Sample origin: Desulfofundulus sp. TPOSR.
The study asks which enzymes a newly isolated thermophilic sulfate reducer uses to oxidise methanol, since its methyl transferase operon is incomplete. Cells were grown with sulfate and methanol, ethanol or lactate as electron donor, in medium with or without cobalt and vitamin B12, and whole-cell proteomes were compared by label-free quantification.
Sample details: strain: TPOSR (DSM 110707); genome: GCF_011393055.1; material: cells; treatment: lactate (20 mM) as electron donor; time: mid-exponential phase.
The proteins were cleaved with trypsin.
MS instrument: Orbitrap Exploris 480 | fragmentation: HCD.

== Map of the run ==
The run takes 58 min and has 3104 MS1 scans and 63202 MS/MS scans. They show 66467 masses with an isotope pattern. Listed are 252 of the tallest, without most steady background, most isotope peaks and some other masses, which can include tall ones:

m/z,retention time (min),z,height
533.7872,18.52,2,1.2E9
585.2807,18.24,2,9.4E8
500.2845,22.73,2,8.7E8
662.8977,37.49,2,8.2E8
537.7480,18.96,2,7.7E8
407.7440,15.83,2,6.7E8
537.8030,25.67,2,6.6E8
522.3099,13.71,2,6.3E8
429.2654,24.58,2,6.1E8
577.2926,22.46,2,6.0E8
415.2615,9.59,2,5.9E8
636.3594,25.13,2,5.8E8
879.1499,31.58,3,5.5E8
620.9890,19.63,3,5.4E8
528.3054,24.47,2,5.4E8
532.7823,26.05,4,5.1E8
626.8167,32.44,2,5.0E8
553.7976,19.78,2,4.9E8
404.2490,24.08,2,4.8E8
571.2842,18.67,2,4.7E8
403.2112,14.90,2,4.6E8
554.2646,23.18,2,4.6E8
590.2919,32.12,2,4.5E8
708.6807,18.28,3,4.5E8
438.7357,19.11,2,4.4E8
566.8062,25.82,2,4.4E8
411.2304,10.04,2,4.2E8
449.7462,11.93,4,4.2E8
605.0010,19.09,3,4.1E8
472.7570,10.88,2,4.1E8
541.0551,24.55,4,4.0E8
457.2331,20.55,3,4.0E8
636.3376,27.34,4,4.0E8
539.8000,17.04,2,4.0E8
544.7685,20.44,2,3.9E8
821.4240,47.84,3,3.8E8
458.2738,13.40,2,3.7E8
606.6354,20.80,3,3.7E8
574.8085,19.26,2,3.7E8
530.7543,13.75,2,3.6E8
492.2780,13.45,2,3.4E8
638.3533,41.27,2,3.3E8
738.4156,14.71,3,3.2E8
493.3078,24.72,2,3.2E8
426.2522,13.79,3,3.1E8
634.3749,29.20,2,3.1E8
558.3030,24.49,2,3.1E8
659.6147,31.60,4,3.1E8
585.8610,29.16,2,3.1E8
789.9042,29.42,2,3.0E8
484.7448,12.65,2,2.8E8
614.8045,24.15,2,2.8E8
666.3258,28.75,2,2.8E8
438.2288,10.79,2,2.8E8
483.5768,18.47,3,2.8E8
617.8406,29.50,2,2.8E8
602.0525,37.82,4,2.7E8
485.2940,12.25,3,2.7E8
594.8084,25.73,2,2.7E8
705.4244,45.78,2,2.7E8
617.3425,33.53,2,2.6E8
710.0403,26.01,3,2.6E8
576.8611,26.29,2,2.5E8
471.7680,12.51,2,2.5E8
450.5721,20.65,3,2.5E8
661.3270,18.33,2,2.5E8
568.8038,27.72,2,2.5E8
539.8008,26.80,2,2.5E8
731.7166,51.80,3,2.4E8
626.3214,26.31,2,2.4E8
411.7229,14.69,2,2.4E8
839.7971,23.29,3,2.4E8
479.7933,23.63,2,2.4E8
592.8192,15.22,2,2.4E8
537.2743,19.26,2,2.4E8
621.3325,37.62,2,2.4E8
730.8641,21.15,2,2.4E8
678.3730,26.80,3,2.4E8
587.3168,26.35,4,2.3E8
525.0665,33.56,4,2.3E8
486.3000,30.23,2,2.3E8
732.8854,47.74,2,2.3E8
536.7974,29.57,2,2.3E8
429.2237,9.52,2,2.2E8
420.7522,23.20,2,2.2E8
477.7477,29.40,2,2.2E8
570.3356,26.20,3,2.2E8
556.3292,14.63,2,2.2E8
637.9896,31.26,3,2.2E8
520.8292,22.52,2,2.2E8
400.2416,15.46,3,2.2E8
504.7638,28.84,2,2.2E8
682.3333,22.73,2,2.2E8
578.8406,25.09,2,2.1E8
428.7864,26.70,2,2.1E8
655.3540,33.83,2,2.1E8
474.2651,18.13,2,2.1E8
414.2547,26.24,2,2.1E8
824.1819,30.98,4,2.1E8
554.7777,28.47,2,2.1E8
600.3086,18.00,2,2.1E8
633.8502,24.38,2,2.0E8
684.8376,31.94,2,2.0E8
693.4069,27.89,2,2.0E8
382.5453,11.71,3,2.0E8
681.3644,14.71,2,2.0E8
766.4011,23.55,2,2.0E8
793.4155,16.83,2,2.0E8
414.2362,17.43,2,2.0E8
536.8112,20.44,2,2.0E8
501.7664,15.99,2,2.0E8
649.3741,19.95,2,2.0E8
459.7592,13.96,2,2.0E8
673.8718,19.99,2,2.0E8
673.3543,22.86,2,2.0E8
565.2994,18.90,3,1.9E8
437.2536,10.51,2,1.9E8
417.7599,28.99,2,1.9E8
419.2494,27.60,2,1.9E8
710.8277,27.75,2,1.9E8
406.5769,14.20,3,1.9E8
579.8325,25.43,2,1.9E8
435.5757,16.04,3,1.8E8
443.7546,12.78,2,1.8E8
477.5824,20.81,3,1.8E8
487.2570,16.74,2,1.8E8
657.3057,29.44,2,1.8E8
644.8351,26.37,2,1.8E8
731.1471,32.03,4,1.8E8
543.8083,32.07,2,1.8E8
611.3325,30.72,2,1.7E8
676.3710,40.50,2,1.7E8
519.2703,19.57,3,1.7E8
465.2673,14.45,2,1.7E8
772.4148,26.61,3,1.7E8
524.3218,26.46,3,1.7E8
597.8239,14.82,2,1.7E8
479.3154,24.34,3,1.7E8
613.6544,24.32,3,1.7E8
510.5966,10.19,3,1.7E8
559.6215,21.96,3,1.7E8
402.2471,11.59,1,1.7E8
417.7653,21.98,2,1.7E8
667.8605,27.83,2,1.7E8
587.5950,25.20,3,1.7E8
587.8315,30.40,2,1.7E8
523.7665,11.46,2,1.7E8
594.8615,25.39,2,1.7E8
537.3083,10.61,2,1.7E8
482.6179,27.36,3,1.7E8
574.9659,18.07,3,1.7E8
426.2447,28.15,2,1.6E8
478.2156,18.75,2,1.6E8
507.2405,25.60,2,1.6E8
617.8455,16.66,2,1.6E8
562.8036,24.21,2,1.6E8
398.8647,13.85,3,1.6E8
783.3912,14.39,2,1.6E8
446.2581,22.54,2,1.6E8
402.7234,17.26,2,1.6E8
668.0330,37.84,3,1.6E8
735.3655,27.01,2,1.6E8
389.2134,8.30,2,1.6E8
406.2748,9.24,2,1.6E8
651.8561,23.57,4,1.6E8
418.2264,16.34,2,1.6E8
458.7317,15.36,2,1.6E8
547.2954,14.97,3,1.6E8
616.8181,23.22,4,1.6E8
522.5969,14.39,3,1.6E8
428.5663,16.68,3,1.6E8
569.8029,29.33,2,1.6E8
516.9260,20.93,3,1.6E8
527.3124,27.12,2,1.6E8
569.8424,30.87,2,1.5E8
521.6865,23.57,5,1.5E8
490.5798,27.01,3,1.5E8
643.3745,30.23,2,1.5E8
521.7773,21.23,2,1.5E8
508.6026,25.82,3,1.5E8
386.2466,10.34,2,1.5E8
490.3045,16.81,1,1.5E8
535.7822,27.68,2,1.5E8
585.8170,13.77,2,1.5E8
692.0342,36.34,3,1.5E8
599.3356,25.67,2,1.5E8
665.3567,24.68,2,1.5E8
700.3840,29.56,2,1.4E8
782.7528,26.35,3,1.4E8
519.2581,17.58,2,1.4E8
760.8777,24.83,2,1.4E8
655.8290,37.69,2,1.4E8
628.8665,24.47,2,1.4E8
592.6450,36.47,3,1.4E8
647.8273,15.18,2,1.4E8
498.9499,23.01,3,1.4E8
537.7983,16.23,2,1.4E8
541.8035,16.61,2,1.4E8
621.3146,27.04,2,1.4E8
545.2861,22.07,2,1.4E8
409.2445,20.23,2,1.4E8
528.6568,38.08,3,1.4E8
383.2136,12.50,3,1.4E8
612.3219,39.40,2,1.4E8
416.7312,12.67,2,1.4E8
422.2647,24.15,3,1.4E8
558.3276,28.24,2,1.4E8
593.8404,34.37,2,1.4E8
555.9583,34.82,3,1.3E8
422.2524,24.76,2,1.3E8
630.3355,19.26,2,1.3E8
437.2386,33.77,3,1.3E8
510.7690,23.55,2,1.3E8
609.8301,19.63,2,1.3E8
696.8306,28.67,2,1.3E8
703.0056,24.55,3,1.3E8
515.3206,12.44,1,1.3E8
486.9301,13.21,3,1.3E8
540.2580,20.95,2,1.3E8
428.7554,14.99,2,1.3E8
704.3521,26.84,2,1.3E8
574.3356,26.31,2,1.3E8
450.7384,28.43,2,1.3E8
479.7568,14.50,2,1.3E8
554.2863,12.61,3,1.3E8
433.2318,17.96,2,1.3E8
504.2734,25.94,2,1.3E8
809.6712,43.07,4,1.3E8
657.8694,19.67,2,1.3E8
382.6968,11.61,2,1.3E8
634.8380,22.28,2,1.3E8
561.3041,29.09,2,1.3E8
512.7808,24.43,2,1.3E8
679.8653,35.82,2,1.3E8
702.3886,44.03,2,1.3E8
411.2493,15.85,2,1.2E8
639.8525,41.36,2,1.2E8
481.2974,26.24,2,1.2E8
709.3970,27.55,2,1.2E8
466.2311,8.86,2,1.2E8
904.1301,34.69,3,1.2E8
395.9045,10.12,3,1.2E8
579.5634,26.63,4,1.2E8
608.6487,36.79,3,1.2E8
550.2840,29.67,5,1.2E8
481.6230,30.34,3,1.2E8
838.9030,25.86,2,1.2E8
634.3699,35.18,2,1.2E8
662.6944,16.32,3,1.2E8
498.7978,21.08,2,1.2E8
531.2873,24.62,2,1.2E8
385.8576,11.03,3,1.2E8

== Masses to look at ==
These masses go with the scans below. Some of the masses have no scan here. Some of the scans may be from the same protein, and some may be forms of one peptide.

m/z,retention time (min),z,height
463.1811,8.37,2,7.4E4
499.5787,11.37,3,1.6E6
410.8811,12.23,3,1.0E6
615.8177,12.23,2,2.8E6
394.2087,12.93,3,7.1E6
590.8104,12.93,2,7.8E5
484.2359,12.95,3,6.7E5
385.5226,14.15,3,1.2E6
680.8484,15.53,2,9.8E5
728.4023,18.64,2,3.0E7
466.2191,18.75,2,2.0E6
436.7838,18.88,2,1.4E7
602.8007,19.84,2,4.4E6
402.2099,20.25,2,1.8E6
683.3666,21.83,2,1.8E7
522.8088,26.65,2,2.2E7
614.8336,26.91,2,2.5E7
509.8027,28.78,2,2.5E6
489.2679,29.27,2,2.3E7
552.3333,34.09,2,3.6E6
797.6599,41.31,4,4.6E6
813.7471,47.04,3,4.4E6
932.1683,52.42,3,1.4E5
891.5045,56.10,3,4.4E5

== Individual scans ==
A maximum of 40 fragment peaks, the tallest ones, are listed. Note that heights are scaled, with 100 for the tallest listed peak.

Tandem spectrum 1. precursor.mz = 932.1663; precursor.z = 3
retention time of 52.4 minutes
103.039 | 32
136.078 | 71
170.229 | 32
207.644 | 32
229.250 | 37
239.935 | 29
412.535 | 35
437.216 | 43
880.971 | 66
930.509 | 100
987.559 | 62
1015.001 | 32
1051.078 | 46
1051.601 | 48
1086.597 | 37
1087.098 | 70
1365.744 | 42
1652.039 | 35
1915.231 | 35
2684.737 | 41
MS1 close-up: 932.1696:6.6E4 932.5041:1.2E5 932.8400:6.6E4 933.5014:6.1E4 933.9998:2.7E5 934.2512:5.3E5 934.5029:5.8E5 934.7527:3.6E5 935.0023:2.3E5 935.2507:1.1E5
Fragment ions: imm Y = 136.078, b4 = 437.216, b17(2+) = 880.971, b18(2+) = 930.509, b20(2+) = 1051.078, b21(2+) = 1086.597, b21(2+) isotope = 1087.098
Putative peptide: DIAHPINSSARAIIETAVLQAYEQAI, probability 0.60 / anything else, probability 0.40
Source protein: Putative septation protein SpoVG (spoVG, A0A1M6CUM7, Desulfofundulus thermosubterraneus), if the peptide is right

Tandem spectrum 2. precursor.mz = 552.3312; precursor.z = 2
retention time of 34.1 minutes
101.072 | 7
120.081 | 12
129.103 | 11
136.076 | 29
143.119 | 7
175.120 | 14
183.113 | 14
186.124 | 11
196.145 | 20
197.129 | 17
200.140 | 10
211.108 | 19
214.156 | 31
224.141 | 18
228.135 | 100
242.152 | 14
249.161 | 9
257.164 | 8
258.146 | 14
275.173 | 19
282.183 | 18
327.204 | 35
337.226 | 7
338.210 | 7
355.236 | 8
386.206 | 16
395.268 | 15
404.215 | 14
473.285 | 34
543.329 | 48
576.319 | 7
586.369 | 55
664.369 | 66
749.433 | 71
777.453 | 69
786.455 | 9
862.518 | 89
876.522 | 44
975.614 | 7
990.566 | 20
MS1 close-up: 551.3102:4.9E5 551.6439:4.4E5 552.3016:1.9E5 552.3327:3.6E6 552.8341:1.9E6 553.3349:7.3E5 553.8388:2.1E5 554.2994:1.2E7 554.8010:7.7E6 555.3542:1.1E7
Fragment ions: imm Q = 101.072, imm F = 120.081, y1-18 = 129.103, a2 = 200.140, b2-17 = 211.108, b2 = 228.135, y2-18 = 257.164, y2-17 = 258.146, y2 = 275.173, b3 = 327.204, y3-18 = 386.206, y3 = 404.215, y5 = 664.369, y6 = 777.453, y7 = 876.522, y8 = 990.566
Putative peptide: LNVLLFEQK, probability 0.98
Source protein: Phosphoesterase RecJ domain-containing protein (SAMN02745219_00309, A0A1M6B4V9, Desulfofundulus thermosubterraneus)

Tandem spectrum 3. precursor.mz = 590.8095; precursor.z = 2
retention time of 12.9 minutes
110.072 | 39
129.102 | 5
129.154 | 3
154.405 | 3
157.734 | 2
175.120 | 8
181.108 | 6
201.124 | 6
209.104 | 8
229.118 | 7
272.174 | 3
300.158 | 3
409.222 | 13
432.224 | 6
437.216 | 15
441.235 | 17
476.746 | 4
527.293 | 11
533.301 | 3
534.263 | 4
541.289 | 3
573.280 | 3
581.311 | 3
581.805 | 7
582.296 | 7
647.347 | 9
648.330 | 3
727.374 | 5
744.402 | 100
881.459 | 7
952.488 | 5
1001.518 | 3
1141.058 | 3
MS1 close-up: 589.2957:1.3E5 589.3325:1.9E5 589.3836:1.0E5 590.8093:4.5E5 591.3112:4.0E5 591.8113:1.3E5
Fragment ions: imm H = 110.072, y1 = 175.120, internal AH-28 = 181.108, a2 = 201.124, internal AH = 209.104, b2 = 229.118, b3 = 300.158, a4 = 409.222, y8-18(2+) = 432.224, b4 = 437.216, y8(2+) = 441.235, y9(2+) = 476.746, y10(2+) = 533.301, b5 = 534.263, prec-18(2+) = 581.805, prec-17(2+) = 582.296, b6 = 647.347, y7-17 = 727.374, y7 = 744.402, y8 = 881.459, y9 = 952.488
Putative peptide: DIAHPINSSAR, probability 0.99
Source protein: Putative septation protein SpoVG (spoVG, A0A1M6CUM7, Desulfofundulus thermosubterraneus)

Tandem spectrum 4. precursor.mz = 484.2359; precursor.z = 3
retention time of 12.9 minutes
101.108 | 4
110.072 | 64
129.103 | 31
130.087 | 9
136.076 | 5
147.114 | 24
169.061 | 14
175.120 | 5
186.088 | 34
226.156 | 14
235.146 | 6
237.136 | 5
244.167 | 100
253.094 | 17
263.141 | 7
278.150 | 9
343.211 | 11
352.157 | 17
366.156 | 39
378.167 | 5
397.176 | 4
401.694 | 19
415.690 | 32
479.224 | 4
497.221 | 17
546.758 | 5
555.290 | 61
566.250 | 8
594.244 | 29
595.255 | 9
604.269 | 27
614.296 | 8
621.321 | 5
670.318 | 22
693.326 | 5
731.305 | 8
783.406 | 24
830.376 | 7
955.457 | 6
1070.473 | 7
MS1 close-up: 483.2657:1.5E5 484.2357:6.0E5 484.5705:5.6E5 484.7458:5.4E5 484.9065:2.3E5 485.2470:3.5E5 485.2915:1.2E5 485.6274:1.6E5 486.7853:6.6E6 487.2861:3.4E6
Fragment ions: imm K = 101.108, imm H = 110.072, y1-18 = 129.103, y1-17 = 130.087, imm Y = 136.076, y1 = 147.114, y2-18 = 226.156, internal VY-28 = 235.146, internal HV = 237.136, y2 = 244.167, b2 = 253.094, internal VY = 263.141, b6(2+) = 366.156, internal YVD = 378.167, b7(2+) = 415.690, b8(2+) = 497.221, b9(2+) = 546.758, a5 = 566.250, b5 = 594.244, b10(2+) = 604.269, y5 = 621.321, b6 = 731.305, b7 = 830.376
Putative peptide: HDFGHHVYVDPK, probability 0.99
Source protein: Phosphoesterase RecJ domain-containing protein (SAMN02745219_00309, A0A1M6B4V9, Desulfofundulus thermosubterraneus)
Looks chimeric with: GQIDPDAPR/2 at m/z 484.74, with y1 = 175.120, b2 = 186.088, y3 = 343.211, y5 = 555.290, y6 = 670.318, y7 = 783.406

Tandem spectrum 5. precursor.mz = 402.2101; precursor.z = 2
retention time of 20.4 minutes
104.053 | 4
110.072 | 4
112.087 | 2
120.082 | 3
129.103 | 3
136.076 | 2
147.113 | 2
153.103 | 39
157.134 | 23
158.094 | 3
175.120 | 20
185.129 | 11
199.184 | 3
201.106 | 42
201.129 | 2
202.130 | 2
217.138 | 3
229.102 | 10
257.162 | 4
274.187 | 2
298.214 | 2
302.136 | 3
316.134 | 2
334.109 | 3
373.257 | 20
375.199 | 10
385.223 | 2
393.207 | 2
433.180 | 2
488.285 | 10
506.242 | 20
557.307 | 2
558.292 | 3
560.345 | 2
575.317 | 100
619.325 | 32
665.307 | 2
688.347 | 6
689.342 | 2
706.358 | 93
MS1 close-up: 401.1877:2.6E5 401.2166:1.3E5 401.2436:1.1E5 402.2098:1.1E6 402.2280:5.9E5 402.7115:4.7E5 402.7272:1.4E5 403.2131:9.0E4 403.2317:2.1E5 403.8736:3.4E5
Fragment ions: imm M = 104.053, imm R-17 = 112.087, y1-17 = 158.094, y1 = 175.120, a2 = 201.106, b2 = 229.102, y2-17 = 257.162, y2 = 274.187, internal SDV = 302.136, b3 = 316.134, internal MSD = 334.109, y3 = 373.257, prec-18(2+) = 393.207, internal MSDV = 433.180, y4 = 488.285, y5-18 = 557.307, y5-17 = 558.292, y5 = 575.317, y6-18 = 688.347, y6 = 706.358
Putative peptide: PMSDVVR, probability 0.99
Source protein: Phenylacetate-coenzyme A ligase (SAMN02745219_02953, A0A1M6KRF4, Desulfofundulus thermosubterraneus)

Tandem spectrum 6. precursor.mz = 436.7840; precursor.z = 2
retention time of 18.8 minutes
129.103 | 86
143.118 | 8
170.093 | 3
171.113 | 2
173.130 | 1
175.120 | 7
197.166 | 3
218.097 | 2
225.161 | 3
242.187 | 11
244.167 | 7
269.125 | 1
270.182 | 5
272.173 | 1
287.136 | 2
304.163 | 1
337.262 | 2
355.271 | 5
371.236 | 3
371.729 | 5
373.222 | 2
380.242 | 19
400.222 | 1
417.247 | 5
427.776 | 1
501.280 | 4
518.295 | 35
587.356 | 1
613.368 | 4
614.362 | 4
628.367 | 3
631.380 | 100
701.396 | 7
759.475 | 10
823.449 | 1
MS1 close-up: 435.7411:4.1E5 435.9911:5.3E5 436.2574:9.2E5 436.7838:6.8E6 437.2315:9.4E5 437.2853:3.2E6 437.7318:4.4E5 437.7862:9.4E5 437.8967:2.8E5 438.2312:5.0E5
Fragment ions: y1 = 175.120, b2-17 = 225.161, b2 = 242.187, y2-17 = 287.136, y2 = 304.163, b3-18 = 337.262, b3 = 355.271, y6-18(2+) = 371.236, y6-17(2+) = 371.729, y6(2+) = 380.242, y3-17 = 400.222, y3 = 417.247, prec-18(2+) = 427.776, y4 = 518.295, y5-18 = 613.368, y5 = 631.380, y6 = 759.475
Putative peptide: LKLTIER, probability 0.99
Source protein: Phenylacetate-coenzyme A ligase (SAMN02745219_02953, A0A1M6KRF4, Desulfofundulus thermosubterraneus)

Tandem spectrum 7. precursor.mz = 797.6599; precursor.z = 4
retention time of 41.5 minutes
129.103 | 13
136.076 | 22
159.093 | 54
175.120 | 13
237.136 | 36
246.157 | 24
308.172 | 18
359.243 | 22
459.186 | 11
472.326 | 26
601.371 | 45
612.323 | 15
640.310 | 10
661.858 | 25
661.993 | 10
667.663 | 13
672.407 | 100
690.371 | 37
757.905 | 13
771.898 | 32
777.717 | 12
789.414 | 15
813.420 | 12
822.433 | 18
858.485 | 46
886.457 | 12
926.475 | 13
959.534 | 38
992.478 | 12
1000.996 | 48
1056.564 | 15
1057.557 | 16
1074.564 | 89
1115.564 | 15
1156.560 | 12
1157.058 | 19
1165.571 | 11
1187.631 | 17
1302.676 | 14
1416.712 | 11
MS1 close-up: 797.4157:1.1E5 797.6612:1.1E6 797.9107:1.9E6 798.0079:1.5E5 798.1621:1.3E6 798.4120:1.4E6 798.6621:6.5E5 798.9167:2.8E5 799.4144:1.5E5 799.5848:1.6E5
Fragment ions: imm Y = 136.076, imm W = 159.093, y1 = 175.120, b2 = 237.136, y2 = 246.157, b3 = 308.172, y3 = 359.243, internal TQND = 459.186, y4 = 472.326, y5 = 601.371, b13(2+) = 612.323, b7 = 640.310, b14(2+) = 661.858, b20(3+) = 667.663, y6 = 672.407, b15(2+) = 690.371, b16(2+) = 771.898, b17-18(2+) = 813.420, b17(2+) = 822.433, y7 = 858.485, b18(2+) = 886.457, b10 = 926.475, y8 = 959.534, b20-17(2+) = 992.478, b20(2+) = 1000.996, y9-18 = 1056.564, y9 = 1074.564, b23-18(2+) = 1156.560, b23-17(2+) = 1157.058, b23(2+) = 1165.571, y11 = 1302.676, y12 = 1416.712
Putative peptide: VHASSGTTGKPTVVGYTQNDIN(deam)TWAELIAR, probability 0.99
Source protein: Phenylacetate-coenzyme A ligase (SAMN02745219_02953, A0A1M6KRF4, Desulfofundulus thermosubterraneus)

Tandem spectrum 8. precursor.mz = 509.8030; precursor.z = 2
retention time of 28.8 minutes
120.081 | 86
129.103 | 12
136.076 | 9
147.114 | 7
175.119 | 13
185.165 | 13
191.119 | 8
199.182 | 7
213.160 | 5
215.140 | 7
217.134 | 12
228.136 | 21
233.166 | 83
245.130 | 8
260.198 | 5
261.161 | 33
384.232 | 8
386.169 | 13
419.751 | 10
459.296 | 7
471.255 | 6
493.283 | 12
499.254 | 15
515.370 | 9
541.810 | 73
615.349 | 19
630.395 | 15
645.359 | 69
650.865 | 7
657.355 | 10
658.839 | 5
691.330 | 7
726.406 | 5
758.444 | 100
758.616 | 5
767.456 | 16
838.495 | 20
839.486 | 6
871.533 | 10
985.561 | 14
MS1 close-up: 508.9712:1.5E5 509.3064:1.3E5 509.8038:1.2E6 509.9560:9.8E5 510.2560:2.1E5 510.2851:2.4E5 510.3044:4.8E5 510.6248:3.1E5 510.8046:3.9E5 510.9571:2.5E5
Fragment ions: imm F = 120.081, y1-18 = 129.103, y1 = 147.114, a2 = 233.166, y2 = 260.198, b2 = 261.161, internal GEQA = 386.169, y4 = 459.296, y6 = 645.359, y7 = 758.444, y8 = 871.533
Putative peptide: FLIGEQALK, probability 0.99
Source protein: Phosphoesterase RecJ domain-containing protein (SAMN02745219_00309, A0A1M6B4V9, Desulfofundulus thermosubterraneus)

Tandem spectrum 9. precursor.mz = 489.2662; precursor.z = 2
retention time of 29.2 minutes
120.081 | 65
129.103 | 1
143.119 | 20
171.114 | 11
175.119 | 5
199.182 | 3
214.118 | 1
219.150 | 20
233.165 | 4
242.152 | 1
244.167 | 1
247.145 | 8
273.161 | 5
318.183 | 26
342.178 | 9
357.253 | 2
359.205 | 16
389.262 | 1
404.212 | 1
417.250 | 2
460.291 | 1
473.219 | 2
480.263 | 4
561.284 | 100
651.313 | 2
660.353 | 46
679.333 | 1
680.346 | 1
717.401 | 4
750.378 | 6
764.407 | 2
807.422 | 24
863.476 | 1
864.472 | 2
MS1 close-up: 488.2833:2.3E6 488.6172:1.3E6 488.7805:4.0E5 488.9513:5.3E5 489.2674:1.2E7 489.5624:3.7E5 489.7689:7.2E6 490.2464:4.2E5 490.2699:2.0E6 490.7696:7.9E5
Fragment ions: imm F = 120.081, a2 = 143.119, b2 = 171.114, y1 = 175.119, internal FV-28 = 219.150, internal FV = 247.145, b3 = 318.183, y3-17 = 342.178, y3 = 359.205, y7(2+) = 404.212, b4 = 417.250, y4-17 = 473.219, prec-18(2+) = 480.263, y5 = 561.284, y6 = 660.353, y7 = 807.422
Putative peptide: GLFVAMPSR, probability 0.99
Source protein: Putative septation protein SpoVG (spoVG, A0A1M6CUM7, Desulfofundulus thermosubterraneus)

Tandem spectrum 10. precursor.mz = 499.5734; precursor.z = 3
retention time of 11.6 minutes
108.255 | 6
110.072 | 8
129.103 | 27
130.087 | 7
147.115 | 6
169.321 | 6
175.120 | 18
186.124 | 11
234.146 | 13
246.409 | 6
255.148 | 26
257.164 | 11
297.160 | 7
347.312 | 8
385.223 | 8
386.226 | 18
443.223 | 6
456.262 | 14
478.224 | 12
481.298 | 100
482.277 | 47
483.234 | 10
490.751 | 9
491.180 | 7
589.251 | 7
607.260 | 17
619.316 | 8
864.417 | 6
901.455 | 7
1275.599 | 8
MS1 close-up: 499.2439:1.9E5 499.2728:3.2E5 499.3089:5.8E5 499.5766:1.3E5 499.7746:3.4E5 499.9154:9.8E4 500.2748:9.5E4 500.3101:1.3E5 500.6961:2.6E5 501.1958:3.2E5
Fragment ions: none made
Putative peptide: unidentified

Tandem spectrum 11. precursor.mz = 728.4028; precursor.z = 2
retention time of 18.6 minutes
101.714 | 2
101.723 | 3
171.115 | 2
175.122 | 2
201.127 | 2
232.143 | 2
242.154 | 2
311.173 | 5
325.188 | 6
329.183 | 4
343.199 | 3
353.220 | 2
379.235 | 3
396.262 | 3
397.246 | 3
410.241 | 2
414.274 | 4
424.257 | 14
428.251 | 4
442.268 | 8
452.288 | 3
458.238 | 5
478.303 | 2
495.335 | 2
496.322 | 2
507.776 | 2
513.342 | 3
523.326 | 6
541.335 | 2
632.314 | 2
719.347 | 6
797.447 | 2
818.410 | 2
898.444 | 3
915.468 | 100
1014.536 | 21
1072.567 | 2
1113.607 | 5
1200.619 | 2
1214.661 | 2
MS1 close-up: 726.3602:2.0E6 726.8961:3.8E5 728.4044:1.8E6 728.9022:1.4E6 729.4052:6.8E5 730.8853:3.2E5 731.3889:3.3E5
Fragment ions: b2 = 171.115, y1 = 175.122, internal TV = 201.127, b3 = 242.154, b4-18 = 325.188, internal GATV = 329.183, b4 = 343.199, internal TVVP = 397.246, a5 = 414.274, b5-18 = 424.257, b5 = 442.268, y9(2+) = 458.238, y10(2+) = 507.776, a6 = 513.342, b6-18 = 523.326, b6 = 541.335, y6 = 632.314, y7 = 719.347, y8 = 818.410, y9-17 = 898.444, y9 = 915.468, y10 = 1014.536, y11 = 1113.607, y12 = 1214.661
Putative peptide: LGATVVPVSGGNTQR, probability 0.99
Source protein: Phenylacetate-coenzyme A ligase (SAMN02745219_02953, A0A1M6KRF4, Desulfofundulus thermosubterraneus)

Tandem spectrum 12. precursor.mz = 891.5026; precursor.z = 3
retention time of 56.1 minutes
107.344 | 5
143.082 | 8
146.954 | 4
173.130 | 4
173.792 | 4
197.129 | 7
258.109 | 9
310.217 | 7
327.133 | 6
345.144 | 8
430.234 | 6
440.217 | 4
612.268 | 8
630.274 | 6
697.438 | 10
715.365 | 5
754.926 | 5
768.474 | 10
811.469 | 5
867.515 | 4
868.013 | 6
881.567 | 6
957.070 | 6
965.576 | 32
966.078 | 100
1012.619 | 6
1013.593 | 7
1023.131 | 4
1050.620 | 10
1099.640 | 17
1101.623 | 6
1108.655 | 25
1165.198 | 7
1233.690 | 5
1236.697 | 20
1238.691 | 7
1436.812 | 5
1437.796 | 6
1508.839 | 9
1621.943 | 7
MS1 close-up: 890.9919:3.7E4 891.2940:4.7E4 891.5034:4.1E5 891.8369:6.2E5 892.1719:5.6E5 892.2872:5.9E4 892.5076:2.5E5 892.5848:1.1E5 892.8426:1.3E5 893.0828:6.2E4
Fragment ions: b2 = 143.082, internal PV = 197.129, b3 = 258.109, internal IPV = 310.217, b4-18 = 327.133, b4 = 345.144, b5-18 = 440.217, b7-18 = 612.268, b7 = 630.274, y7 = 697.438, y8 = 768.474, y17(2+) = 867.515, y17(2+) isotope = 868.013, y9 = 881.567, y19-17(2+) = 957.070, y19(2+) = 965.576, y10 = 1012.619, y20-17(2+) = 1013.593, y21(2+) = 1050.620, y11 = 1099.640, b13 = 1236.697, b15 = 1436.812
Putative peptide: AADSLDGIPVIIASLHSMIAPAAAVIR, probability 0.99
Source protein: DUF3866 domain-containing protein (SAMN02745219_02234, A0A1M6I7I0, Desulfofundulus thermosubterraneus)

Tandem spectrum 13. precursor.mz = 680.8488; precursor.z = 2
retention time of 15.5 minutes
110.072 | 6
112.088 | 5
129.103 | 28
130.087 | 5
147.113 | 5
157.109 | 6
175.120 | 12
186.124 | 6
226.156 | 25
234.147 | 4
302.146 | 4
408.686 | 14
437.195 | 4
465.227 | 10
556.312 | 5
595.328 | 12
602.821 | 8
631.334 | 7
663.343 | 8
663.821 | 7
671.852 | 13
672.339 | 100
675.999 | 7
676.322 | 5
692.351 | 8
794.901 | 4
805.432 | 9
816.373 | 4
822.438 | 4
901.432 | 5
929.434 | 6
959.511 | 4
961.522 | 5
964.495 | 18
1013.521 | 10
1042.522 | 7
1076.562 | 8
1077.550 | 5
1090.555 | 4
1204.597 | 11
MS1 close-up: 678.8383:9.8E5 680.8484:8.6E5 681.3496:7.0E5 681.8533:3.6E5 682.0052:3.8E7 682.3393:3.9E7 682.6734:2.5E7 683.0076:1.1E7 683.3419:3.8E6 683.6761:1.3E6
Fragment ions: imm H = 110.072, imm R-17 = 112.088, y1-18 = 157.109, y1 = 175.120, y3-17 = 302.146, b6(2+) = 408.686, b7(2+) = 465.227, prec-18(2+) = 671.852, prec-17(2+) = 672.339, y7-17 = 805.432, b6 = 816.373, b7 = 929.434, y8 = 959.511, b8 = 1042.522, y9 = 1090.555, y10 = 1204.597
Putative peptide: RNMHNYILGSR, probability 0.90
Source protein: Radical SAM superfamily enzyme YgiQ, UPF0313 family (SAMN02745219_03348, A0A1M6M6W0, Desulfofundulus thermosubterraneus)

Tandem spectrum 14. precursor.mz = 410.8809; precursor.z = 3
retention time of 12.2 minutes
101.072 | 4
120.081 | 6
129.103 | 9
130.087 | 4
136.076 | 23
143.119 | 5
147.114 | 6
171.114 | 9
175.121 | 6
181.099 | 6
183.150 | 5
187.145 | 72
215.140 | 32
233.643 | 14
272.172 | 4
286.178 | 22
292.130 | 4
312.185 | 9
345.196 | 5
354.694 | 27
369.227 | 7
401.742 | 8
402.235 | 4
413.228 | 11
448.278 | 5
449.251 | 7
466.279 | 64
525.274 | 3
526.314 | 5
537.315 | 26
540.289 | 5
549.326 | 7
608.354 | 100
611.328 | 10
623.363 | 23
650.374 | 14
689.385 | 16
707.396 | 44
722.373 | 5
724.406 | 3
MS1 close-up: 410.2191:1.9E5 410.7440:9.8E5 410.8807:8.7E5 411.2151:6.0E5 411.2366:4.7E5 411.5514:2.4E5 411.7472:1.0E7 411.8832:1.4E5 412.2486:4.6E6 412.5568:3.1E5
Fragment ions: imm Q = 101.072, imm Y = 136.076, y1 = 175.121, b2 = 292.130, y5(2+) = 312.185, y3 = 413.228, internal PLTH = 449.251, y9-18(2+) = 525.274, y4 = 526.314, y5 = 623.363, y6-17 = 707.396, y6 = 724.406
Putative peptide: YQNTTPLTHR, probability 0.99
Source protein: Phosphoesterase RecJ domain-containing protein (SAMN02745219_00309, A0A1M6B4V9, Desulfofundulus thermosubterraneus)

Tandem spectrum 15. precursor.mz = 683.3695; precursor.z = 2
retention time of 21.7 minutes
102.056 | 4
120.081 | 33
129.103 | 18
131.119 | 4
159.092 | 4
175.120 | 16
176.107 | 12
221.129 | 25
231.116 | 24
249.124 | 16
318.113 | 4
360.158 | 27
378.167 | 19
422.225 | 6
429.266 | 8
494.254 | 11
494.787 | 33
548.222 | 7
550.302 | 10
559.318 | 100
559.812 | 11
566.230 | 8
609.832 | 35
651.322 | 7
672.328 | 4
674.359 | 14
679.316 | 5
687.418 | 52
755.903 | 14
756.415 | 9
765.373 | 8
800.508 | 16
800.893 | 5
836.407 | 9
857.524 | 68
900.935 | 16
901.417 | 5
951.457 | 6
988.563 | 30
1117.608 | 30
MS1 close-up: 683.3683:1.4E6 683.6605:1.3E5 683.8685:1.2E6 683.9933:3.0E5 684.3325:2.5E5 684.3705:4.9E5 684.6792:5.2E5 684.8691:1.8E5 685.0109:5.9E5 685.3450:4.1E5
Fragment ions: imm F = 120.081, y1 = 175.120, y8(2+) = 429.266, b5-18 = 548.222, y5 = 559.318, b5 = 566.230, y11(2+) = 609.832, a6 = 651.322, prec-18(2+) = 674.359, b6 = 679.316, y6 = 687.418, y7 = 800.508, y8 = 857.524
Putative peptide: FAE(me)M(ox)GIKPSSIR, probability 0.90
Source protein: Phenylacetate-coenzyme A ligase (SAMN02745219_02953, A0A1M6KRF4, Desulfofundulus thermosubterraneus)

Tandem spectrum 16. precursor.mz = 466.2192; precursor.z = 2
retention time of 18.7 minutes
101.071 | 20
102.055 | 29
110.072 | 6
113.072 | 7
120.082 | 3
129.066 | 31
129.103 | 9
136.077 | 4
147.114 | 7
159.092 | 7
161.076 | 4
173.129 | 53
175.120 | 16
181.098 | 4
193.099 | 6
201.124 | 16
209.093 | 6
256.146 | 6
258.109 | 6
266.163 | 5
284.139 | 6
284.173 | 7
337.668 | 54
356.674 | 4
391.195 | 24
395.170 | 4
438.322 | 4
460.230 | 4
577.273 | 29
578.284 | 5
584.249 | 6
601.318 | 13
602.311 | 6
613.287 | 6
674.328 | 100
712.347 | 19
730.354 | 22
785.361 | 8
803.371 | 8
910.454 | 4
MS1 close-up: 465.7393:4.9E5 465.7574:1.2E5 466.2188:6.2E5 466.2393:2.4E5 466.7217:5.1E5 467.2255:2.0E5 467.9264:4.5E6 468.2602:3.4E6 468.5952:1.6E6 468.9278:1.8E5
Fragment ions: a2 = 101.071, imm E = 102.055, b2 = 129.066, imm W = 159.092, y1 = 175.120, internal PW-28 = 256.146, b3 = 258.109, internal PW = 284.139, y5(2+) = 337.668, y3 = 391.195, y4 = 577.273, y5 = 674.328, y6-18 = 785.361, y6 = 803.371
Putative peptide: GAEPWSER, probability 0.99
Source protein: Phenylacetate-coenzyme A ligase (SAMN02745219_02953, A0A1M6KRF4, Desulfofundulus thermosubterraneus)

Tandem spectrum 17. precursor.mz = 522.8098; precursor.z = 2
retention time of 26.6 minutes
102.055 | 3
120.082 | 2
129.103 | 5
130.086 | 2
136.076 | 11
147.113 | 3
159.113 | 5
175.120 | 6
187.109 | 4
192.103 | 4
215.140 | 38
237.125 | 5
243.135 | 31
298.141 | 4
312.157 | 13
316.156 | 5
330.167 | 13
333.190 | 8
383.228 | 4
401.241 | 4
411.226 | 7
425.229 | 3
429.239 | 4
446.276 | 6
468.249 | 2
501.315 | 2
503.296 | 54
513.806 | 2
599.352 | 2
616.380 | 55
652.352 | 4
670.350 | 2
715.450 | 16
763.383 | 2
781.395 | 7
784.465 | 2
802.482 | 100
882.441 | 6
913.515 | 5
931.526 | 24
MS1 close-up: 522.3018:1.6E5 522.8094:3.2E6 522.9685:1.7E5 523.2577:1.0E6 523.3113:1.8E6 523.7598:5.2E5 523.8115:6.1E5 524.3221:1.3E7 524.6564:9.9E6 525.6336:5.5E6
Fragment ions: imm E = 102.055, internal SV-28 = 159.113, y1 = 175.120, internal SV = 187.109, a2 = 215.140, b2 = 243.135, b3-18 = 312.157, b3 = 330.167, y3 = 333.190, a4 = 401.241, b4-18 = 411.226, b4 = 429.239, y4 = 446.276, y5 = 503.296, prec-18(2+) = 513.806, y6-17 = 599.352, y6 = 616.380, y7 = 715.450, y8-18 = 784.465, y8 = 802.482, y9-18 = 913.515, y9 = 931.526
Putative peptide: IESVLGISAR, probability 0.99
Source protein: Phenylacetate-coenzyme A ligase (SAMN02745219_02953, A0A1M6KRF4, Desulfofundulus thermosubterraneus)

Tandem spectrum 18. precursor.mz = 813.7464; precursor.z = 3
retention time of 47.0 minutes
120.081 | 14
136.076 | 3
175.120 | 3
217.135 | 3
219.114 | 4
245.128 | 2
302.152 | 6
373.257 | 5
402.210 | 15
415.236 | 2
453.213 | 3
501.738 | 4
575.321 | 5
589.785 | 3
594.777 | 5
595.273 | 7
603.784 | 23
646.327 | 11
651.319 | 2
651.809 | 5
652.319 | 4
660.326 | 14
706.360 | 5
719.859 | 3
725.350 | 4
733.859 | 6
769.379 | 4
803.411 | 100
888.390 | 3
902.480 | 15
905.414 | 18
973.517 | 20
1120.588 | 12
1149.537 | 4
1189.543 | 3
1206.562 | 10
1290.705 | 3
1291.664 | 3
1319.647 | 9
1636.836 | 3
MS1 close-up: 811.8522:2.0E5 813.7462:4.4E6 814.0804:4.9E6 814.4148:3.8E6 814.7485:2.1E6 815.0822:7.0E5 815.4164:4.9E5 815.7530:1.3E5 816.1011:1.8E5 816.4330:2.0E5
Relative to scan 5, this peptide measures about 1635.81 Da heavier. Shared peaks include scan 5's y1, y3, y5 and y6.
Fragment ions: imm F = 120.081, imm Y = 136.076, y1 = 175.120, internal PF-28 = 217.135, internal FA = 219.114, internal PF = 245.128, internal PFG = 302.152, y3 = 373.257, y7(2+) = 402.210, internal PFGL = 415.236, b7(2+) = 453.213, b8(2+) = 501.738, y5 = 575.321, b10-18(2+) = 594.777, b10-17(2+) = 595.273, b10(2+) = 603.784, b11-18(2+) = 651.319, b11-17(2+) = 651.809, b11(2+) = 660.326, y6 = 706.360, b12-17(2+) = 725.350, b12(2+) = 733.859, b13(2+) = 769.379, y7 = 803.411, b7-17 = 888.390, y8 = 902.480, b7 = 905.414, y9 = 973.517, y10 = 1120.588, b9 = 1149.537, b10-17 = 1189.543, b10 = 1206.562, y12 = 1290.705, b11 = 1319.647
Putative peptide: QDLRDNYPFGLFAVPMSDVVR, probability 0.99
Source protein: Phenylacetate-coenzyme A ligase (SAMN02745219_02953, A0A1M6KRF4, Desulfofundulus thermosubterraneus)

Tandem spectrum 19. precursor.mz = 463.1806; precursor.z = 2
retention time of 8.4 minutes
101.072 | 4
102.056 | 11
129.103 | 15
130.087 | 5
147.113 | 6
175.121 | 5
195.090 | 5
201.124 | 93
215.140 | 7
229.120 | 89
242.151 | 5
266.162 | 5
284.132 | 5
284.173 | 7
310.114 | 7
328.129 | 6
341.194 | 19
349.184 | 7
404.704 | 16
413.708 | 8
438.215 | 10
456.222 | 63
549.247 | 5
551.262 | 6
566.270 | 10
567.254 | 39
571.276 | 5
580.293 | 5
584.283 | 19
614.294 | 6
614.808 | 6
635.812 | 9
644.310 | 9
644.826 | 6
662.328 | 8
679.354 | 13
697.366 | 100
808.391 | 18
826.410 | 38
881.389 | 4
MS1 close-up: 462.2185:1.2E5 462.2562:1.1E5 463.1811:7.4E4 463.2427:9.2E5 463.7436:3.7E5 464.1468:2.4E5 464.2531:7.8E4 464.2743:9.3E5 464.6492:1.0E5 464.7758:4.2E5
Fragment ions: none made
Putative peptide: unknown

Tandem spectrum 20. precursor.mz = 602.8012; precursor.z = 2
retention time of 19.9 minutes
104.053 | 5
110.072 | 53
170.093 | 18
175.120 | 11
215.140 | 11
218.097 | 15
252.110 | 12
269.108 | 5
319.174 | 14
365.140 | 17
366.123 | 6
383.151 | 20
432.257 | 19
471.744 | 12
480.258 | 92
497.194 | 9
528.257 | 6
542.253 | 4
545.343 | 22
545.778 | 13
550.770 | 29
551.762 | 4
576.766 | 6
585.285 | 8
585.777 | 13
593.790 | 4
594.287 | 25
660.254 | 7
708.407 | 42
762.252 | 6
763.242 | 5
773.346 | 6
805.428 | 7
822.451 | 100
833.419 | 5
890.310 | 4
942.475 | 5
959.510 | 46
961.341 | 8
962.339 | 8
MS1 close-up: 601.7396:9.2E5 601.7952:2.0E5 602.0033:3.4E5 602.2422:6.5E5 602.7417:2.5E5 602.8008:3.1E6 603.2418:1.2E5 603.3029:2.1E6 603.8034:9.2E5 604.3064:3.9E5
Against scan 13, the neutral mass is about 156.10 Da lighter. The peaks in common include that scan's y1 and y8. Shifted by that mass: that scan's b7 to 773.346 (b6 here).
Fragment ions: imm M = 104.053, imm H = 110.072, y1 = 175.120, a2 = 218.097, internal HN = 252.110, internal MH = 269.108, y3 = 319.174, b3-18 = 365.140, b3-17 = 366.123, b3 = 383.151, y4 = 432.257, y8-17(2+) = 471.744, y8(2+) = 480.258, b4 = 497.194, internal HNYI = 528.257, y5 = 545.343, y9(2+) = 545.778, prec-18(2+) = 593.790, prec-17(2+) = 594.287, b5 = 660.254, y6 = 708.407, b6 = 773.346, y7-17 = 805.428, y7 = 822.451, y8-17 = 942.475, y8 = 959.510
Putative peptide: NMHNYILGSR, probability 0.99
Source protein: Radical SAM superfamily enzyme YgiQ, UPF0313 family (SAMN02745219_03348, A0A1M6M6W0, Desulfofundulus thermosubterraneus)

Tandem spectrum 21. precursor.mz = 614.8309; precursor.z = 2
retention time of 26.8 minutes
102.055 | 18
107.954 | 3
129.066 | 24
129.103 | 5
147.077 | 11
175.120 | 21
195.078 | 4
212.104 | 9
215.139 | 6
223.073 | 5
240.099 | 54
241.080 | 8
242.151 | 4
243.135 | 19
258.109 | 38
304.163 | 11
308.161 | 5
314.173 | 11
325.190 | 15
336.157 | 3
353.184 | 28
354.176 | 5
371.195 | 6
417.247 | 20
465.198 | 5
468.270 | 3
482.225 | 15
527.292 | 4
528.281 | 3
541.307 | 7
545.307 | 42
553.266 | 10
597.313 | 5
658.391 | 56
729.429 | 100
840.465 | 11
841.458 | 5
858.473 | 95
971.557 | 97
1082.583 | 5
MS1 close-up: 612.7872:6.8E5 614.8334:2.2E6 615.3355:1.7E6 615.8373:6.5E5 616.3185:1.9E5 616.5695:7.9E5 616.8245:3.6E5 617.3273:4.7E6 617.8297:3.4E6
Fragment ions: a1 = 102.055, y1 = 175.120, internal LQ(deam)-28 = 215.139, b2-18 = 240.099, internal QL = 242.151, internal LQ(deam) = 243.135, b2 = 258.109, y2 = 304.163, internal LQ(deam)A = 314.173, b3-18 = 353.184, b3 = 371.195, y3 = 417.247, b4-18 = 482.225, y4-18 = 527.292, y4-17 = 528.281, y9-18(2+) = 541.307, y4 = 545.307, b5-18 = 553.266, y5 = 658.391, y6 = 729.429, y7-18 = 840.465, y7 = 858.473, y8 = 971.557, y9-17 = 1082.583
Putative peptide: EQLQ(deam)ALQLER, probability 0.99
Source protein: a variant or close relative of Phenylacetate-coenzyme A ligase (SAMN02745219_02953, A0A1M6KRF4, Desulfofundulus thermosubterraneus)

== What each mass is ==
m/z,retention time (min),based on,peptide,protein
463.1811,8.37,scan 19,unknown,-
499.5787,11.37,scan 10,unknown,-
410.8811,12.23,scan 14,YQNTTPLTHR,Phosphoesterase RecJ domain-containing protein (A0A1M6B4V9)
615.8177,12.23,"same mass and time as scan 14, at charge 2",YQNTTPLTHR,Phosphoesterase RecJ domain-containing protein (A0A1M6B4V9)
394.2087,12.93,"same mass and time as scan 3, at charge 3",DIAHPINSSAR,spoVG
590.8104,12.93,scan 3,DIAHPINSSAR,spoVG
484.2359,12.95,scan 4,HDFGHHVYVDPK,Phosphoesterase RecJ domain-containing protein (A0A1M6B4V9)
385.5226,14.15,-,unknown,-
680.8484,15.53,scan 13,RNMHNYILGSR,"Radical SAM superfamily enzyme YgiQ, UPF0313 family (A0A1M6M6W0)"
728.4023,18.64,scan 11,LGATVVPVSGGNTQR,Phenylacetate-coenzyme A ligase (A0A1M6KRF4)
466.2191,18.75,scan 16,GAEPWSER,Phenylacetate-coenzyme A ligase (A0A1M6KRF4)
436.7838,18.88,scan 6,LKLTIER,Phenylacetate-coenzyme A ligase (A0A1M6KRF4)
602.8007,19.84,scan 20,NMHNYILGSR,"Radical SAM superfamily enzyme YgiQ, UPF0313 family (A0A1M6M6W0)"
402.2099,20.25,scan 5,PMSDVVR,Phenylacetate-coenzyme A ligase (A0A1M6KRF4)
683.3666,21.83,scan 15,FAE(me)M(ox)GIKPSSIR,Phenylacetate-coenzyme A ligase (A0A1M6KRF4)
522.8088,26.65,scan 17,IESVLGISAR,Phenylacetate-coenzyme A ligase (A0A1M6KRF4)
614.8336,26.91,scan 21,EQLQ(deam)ALQLER,a variant or close relative of Phenylacetate-coenzyme A ligase (A0A1M6KRF4)
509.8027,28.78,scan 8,FLIGEQALK,Phosphoesterase RecJ domain-containing protein (A0A1M6B4V9)
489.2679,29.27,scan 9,GLFVAMPSR,spoVG
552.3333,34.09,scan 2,LNVLLFEQK,Phosphoesterase RecJ domain-containing protein (A0A1M6B4V9)
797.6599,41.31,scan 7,VHASSGTTGKPTVVGYTQNDIN(deam)TWAELIAR,Phenylacetate-coenzyme A ligase (A0A1M6KRF4)
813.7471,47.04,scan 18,QDLRDNYPFGLFAVPMSDVVR,Phenylacetate-coenzyme A ligase (A0A1M6KRF4)
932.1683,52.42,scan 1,DIAHPINSSARAIIETAVLQAYEQAI (uncertain),"spoVG, if the peptide is right"
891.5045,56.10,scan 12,AADSLDGIPVIIASLHSMIAPAAAVIR,DUF3866 domain-containing protein (A0A1M6I7I0)

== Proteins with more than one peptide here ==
- Scans 2, 4, 8 and 14: 4 peptides of Phosphoesterase RecJ domain-containing protein (SAMN02745219_00309, A0A1M6B4V9, Desulfofundulus thermosubterraneus). These scans cover residues 68-76, 116-127, 167-176 and 191-199 of its 323 residues.
- Scans 3 and 9: 2 peptides of Putative septation protein SpoVG (spoVG, A0A1M6CUM7, Desulfofundulus thermosubterraneus). These scans cover residues 42-50 and 59-69 of its 84 residues. Scan 1 may belong here too.
- Scans 5, 6, 7, 11, 15, 16, 17, 18 and 21: 9 peptides of Phenylacetate-coenzyme A ligase (SAMN02745219_02953, A0A1M6KRF4, Desulfofundulus thermosubterraneus) or of its close relatives.
- Scans 13 and 20: 2 peptides of Radical SAM superfamily enzyme YgiQ, UPF0313 family (SAMN02745219_03348, A0A1M6M6W0, Desulfofundulus thermosubterraneus). These scans cover residues 193-203 of its 533 residues.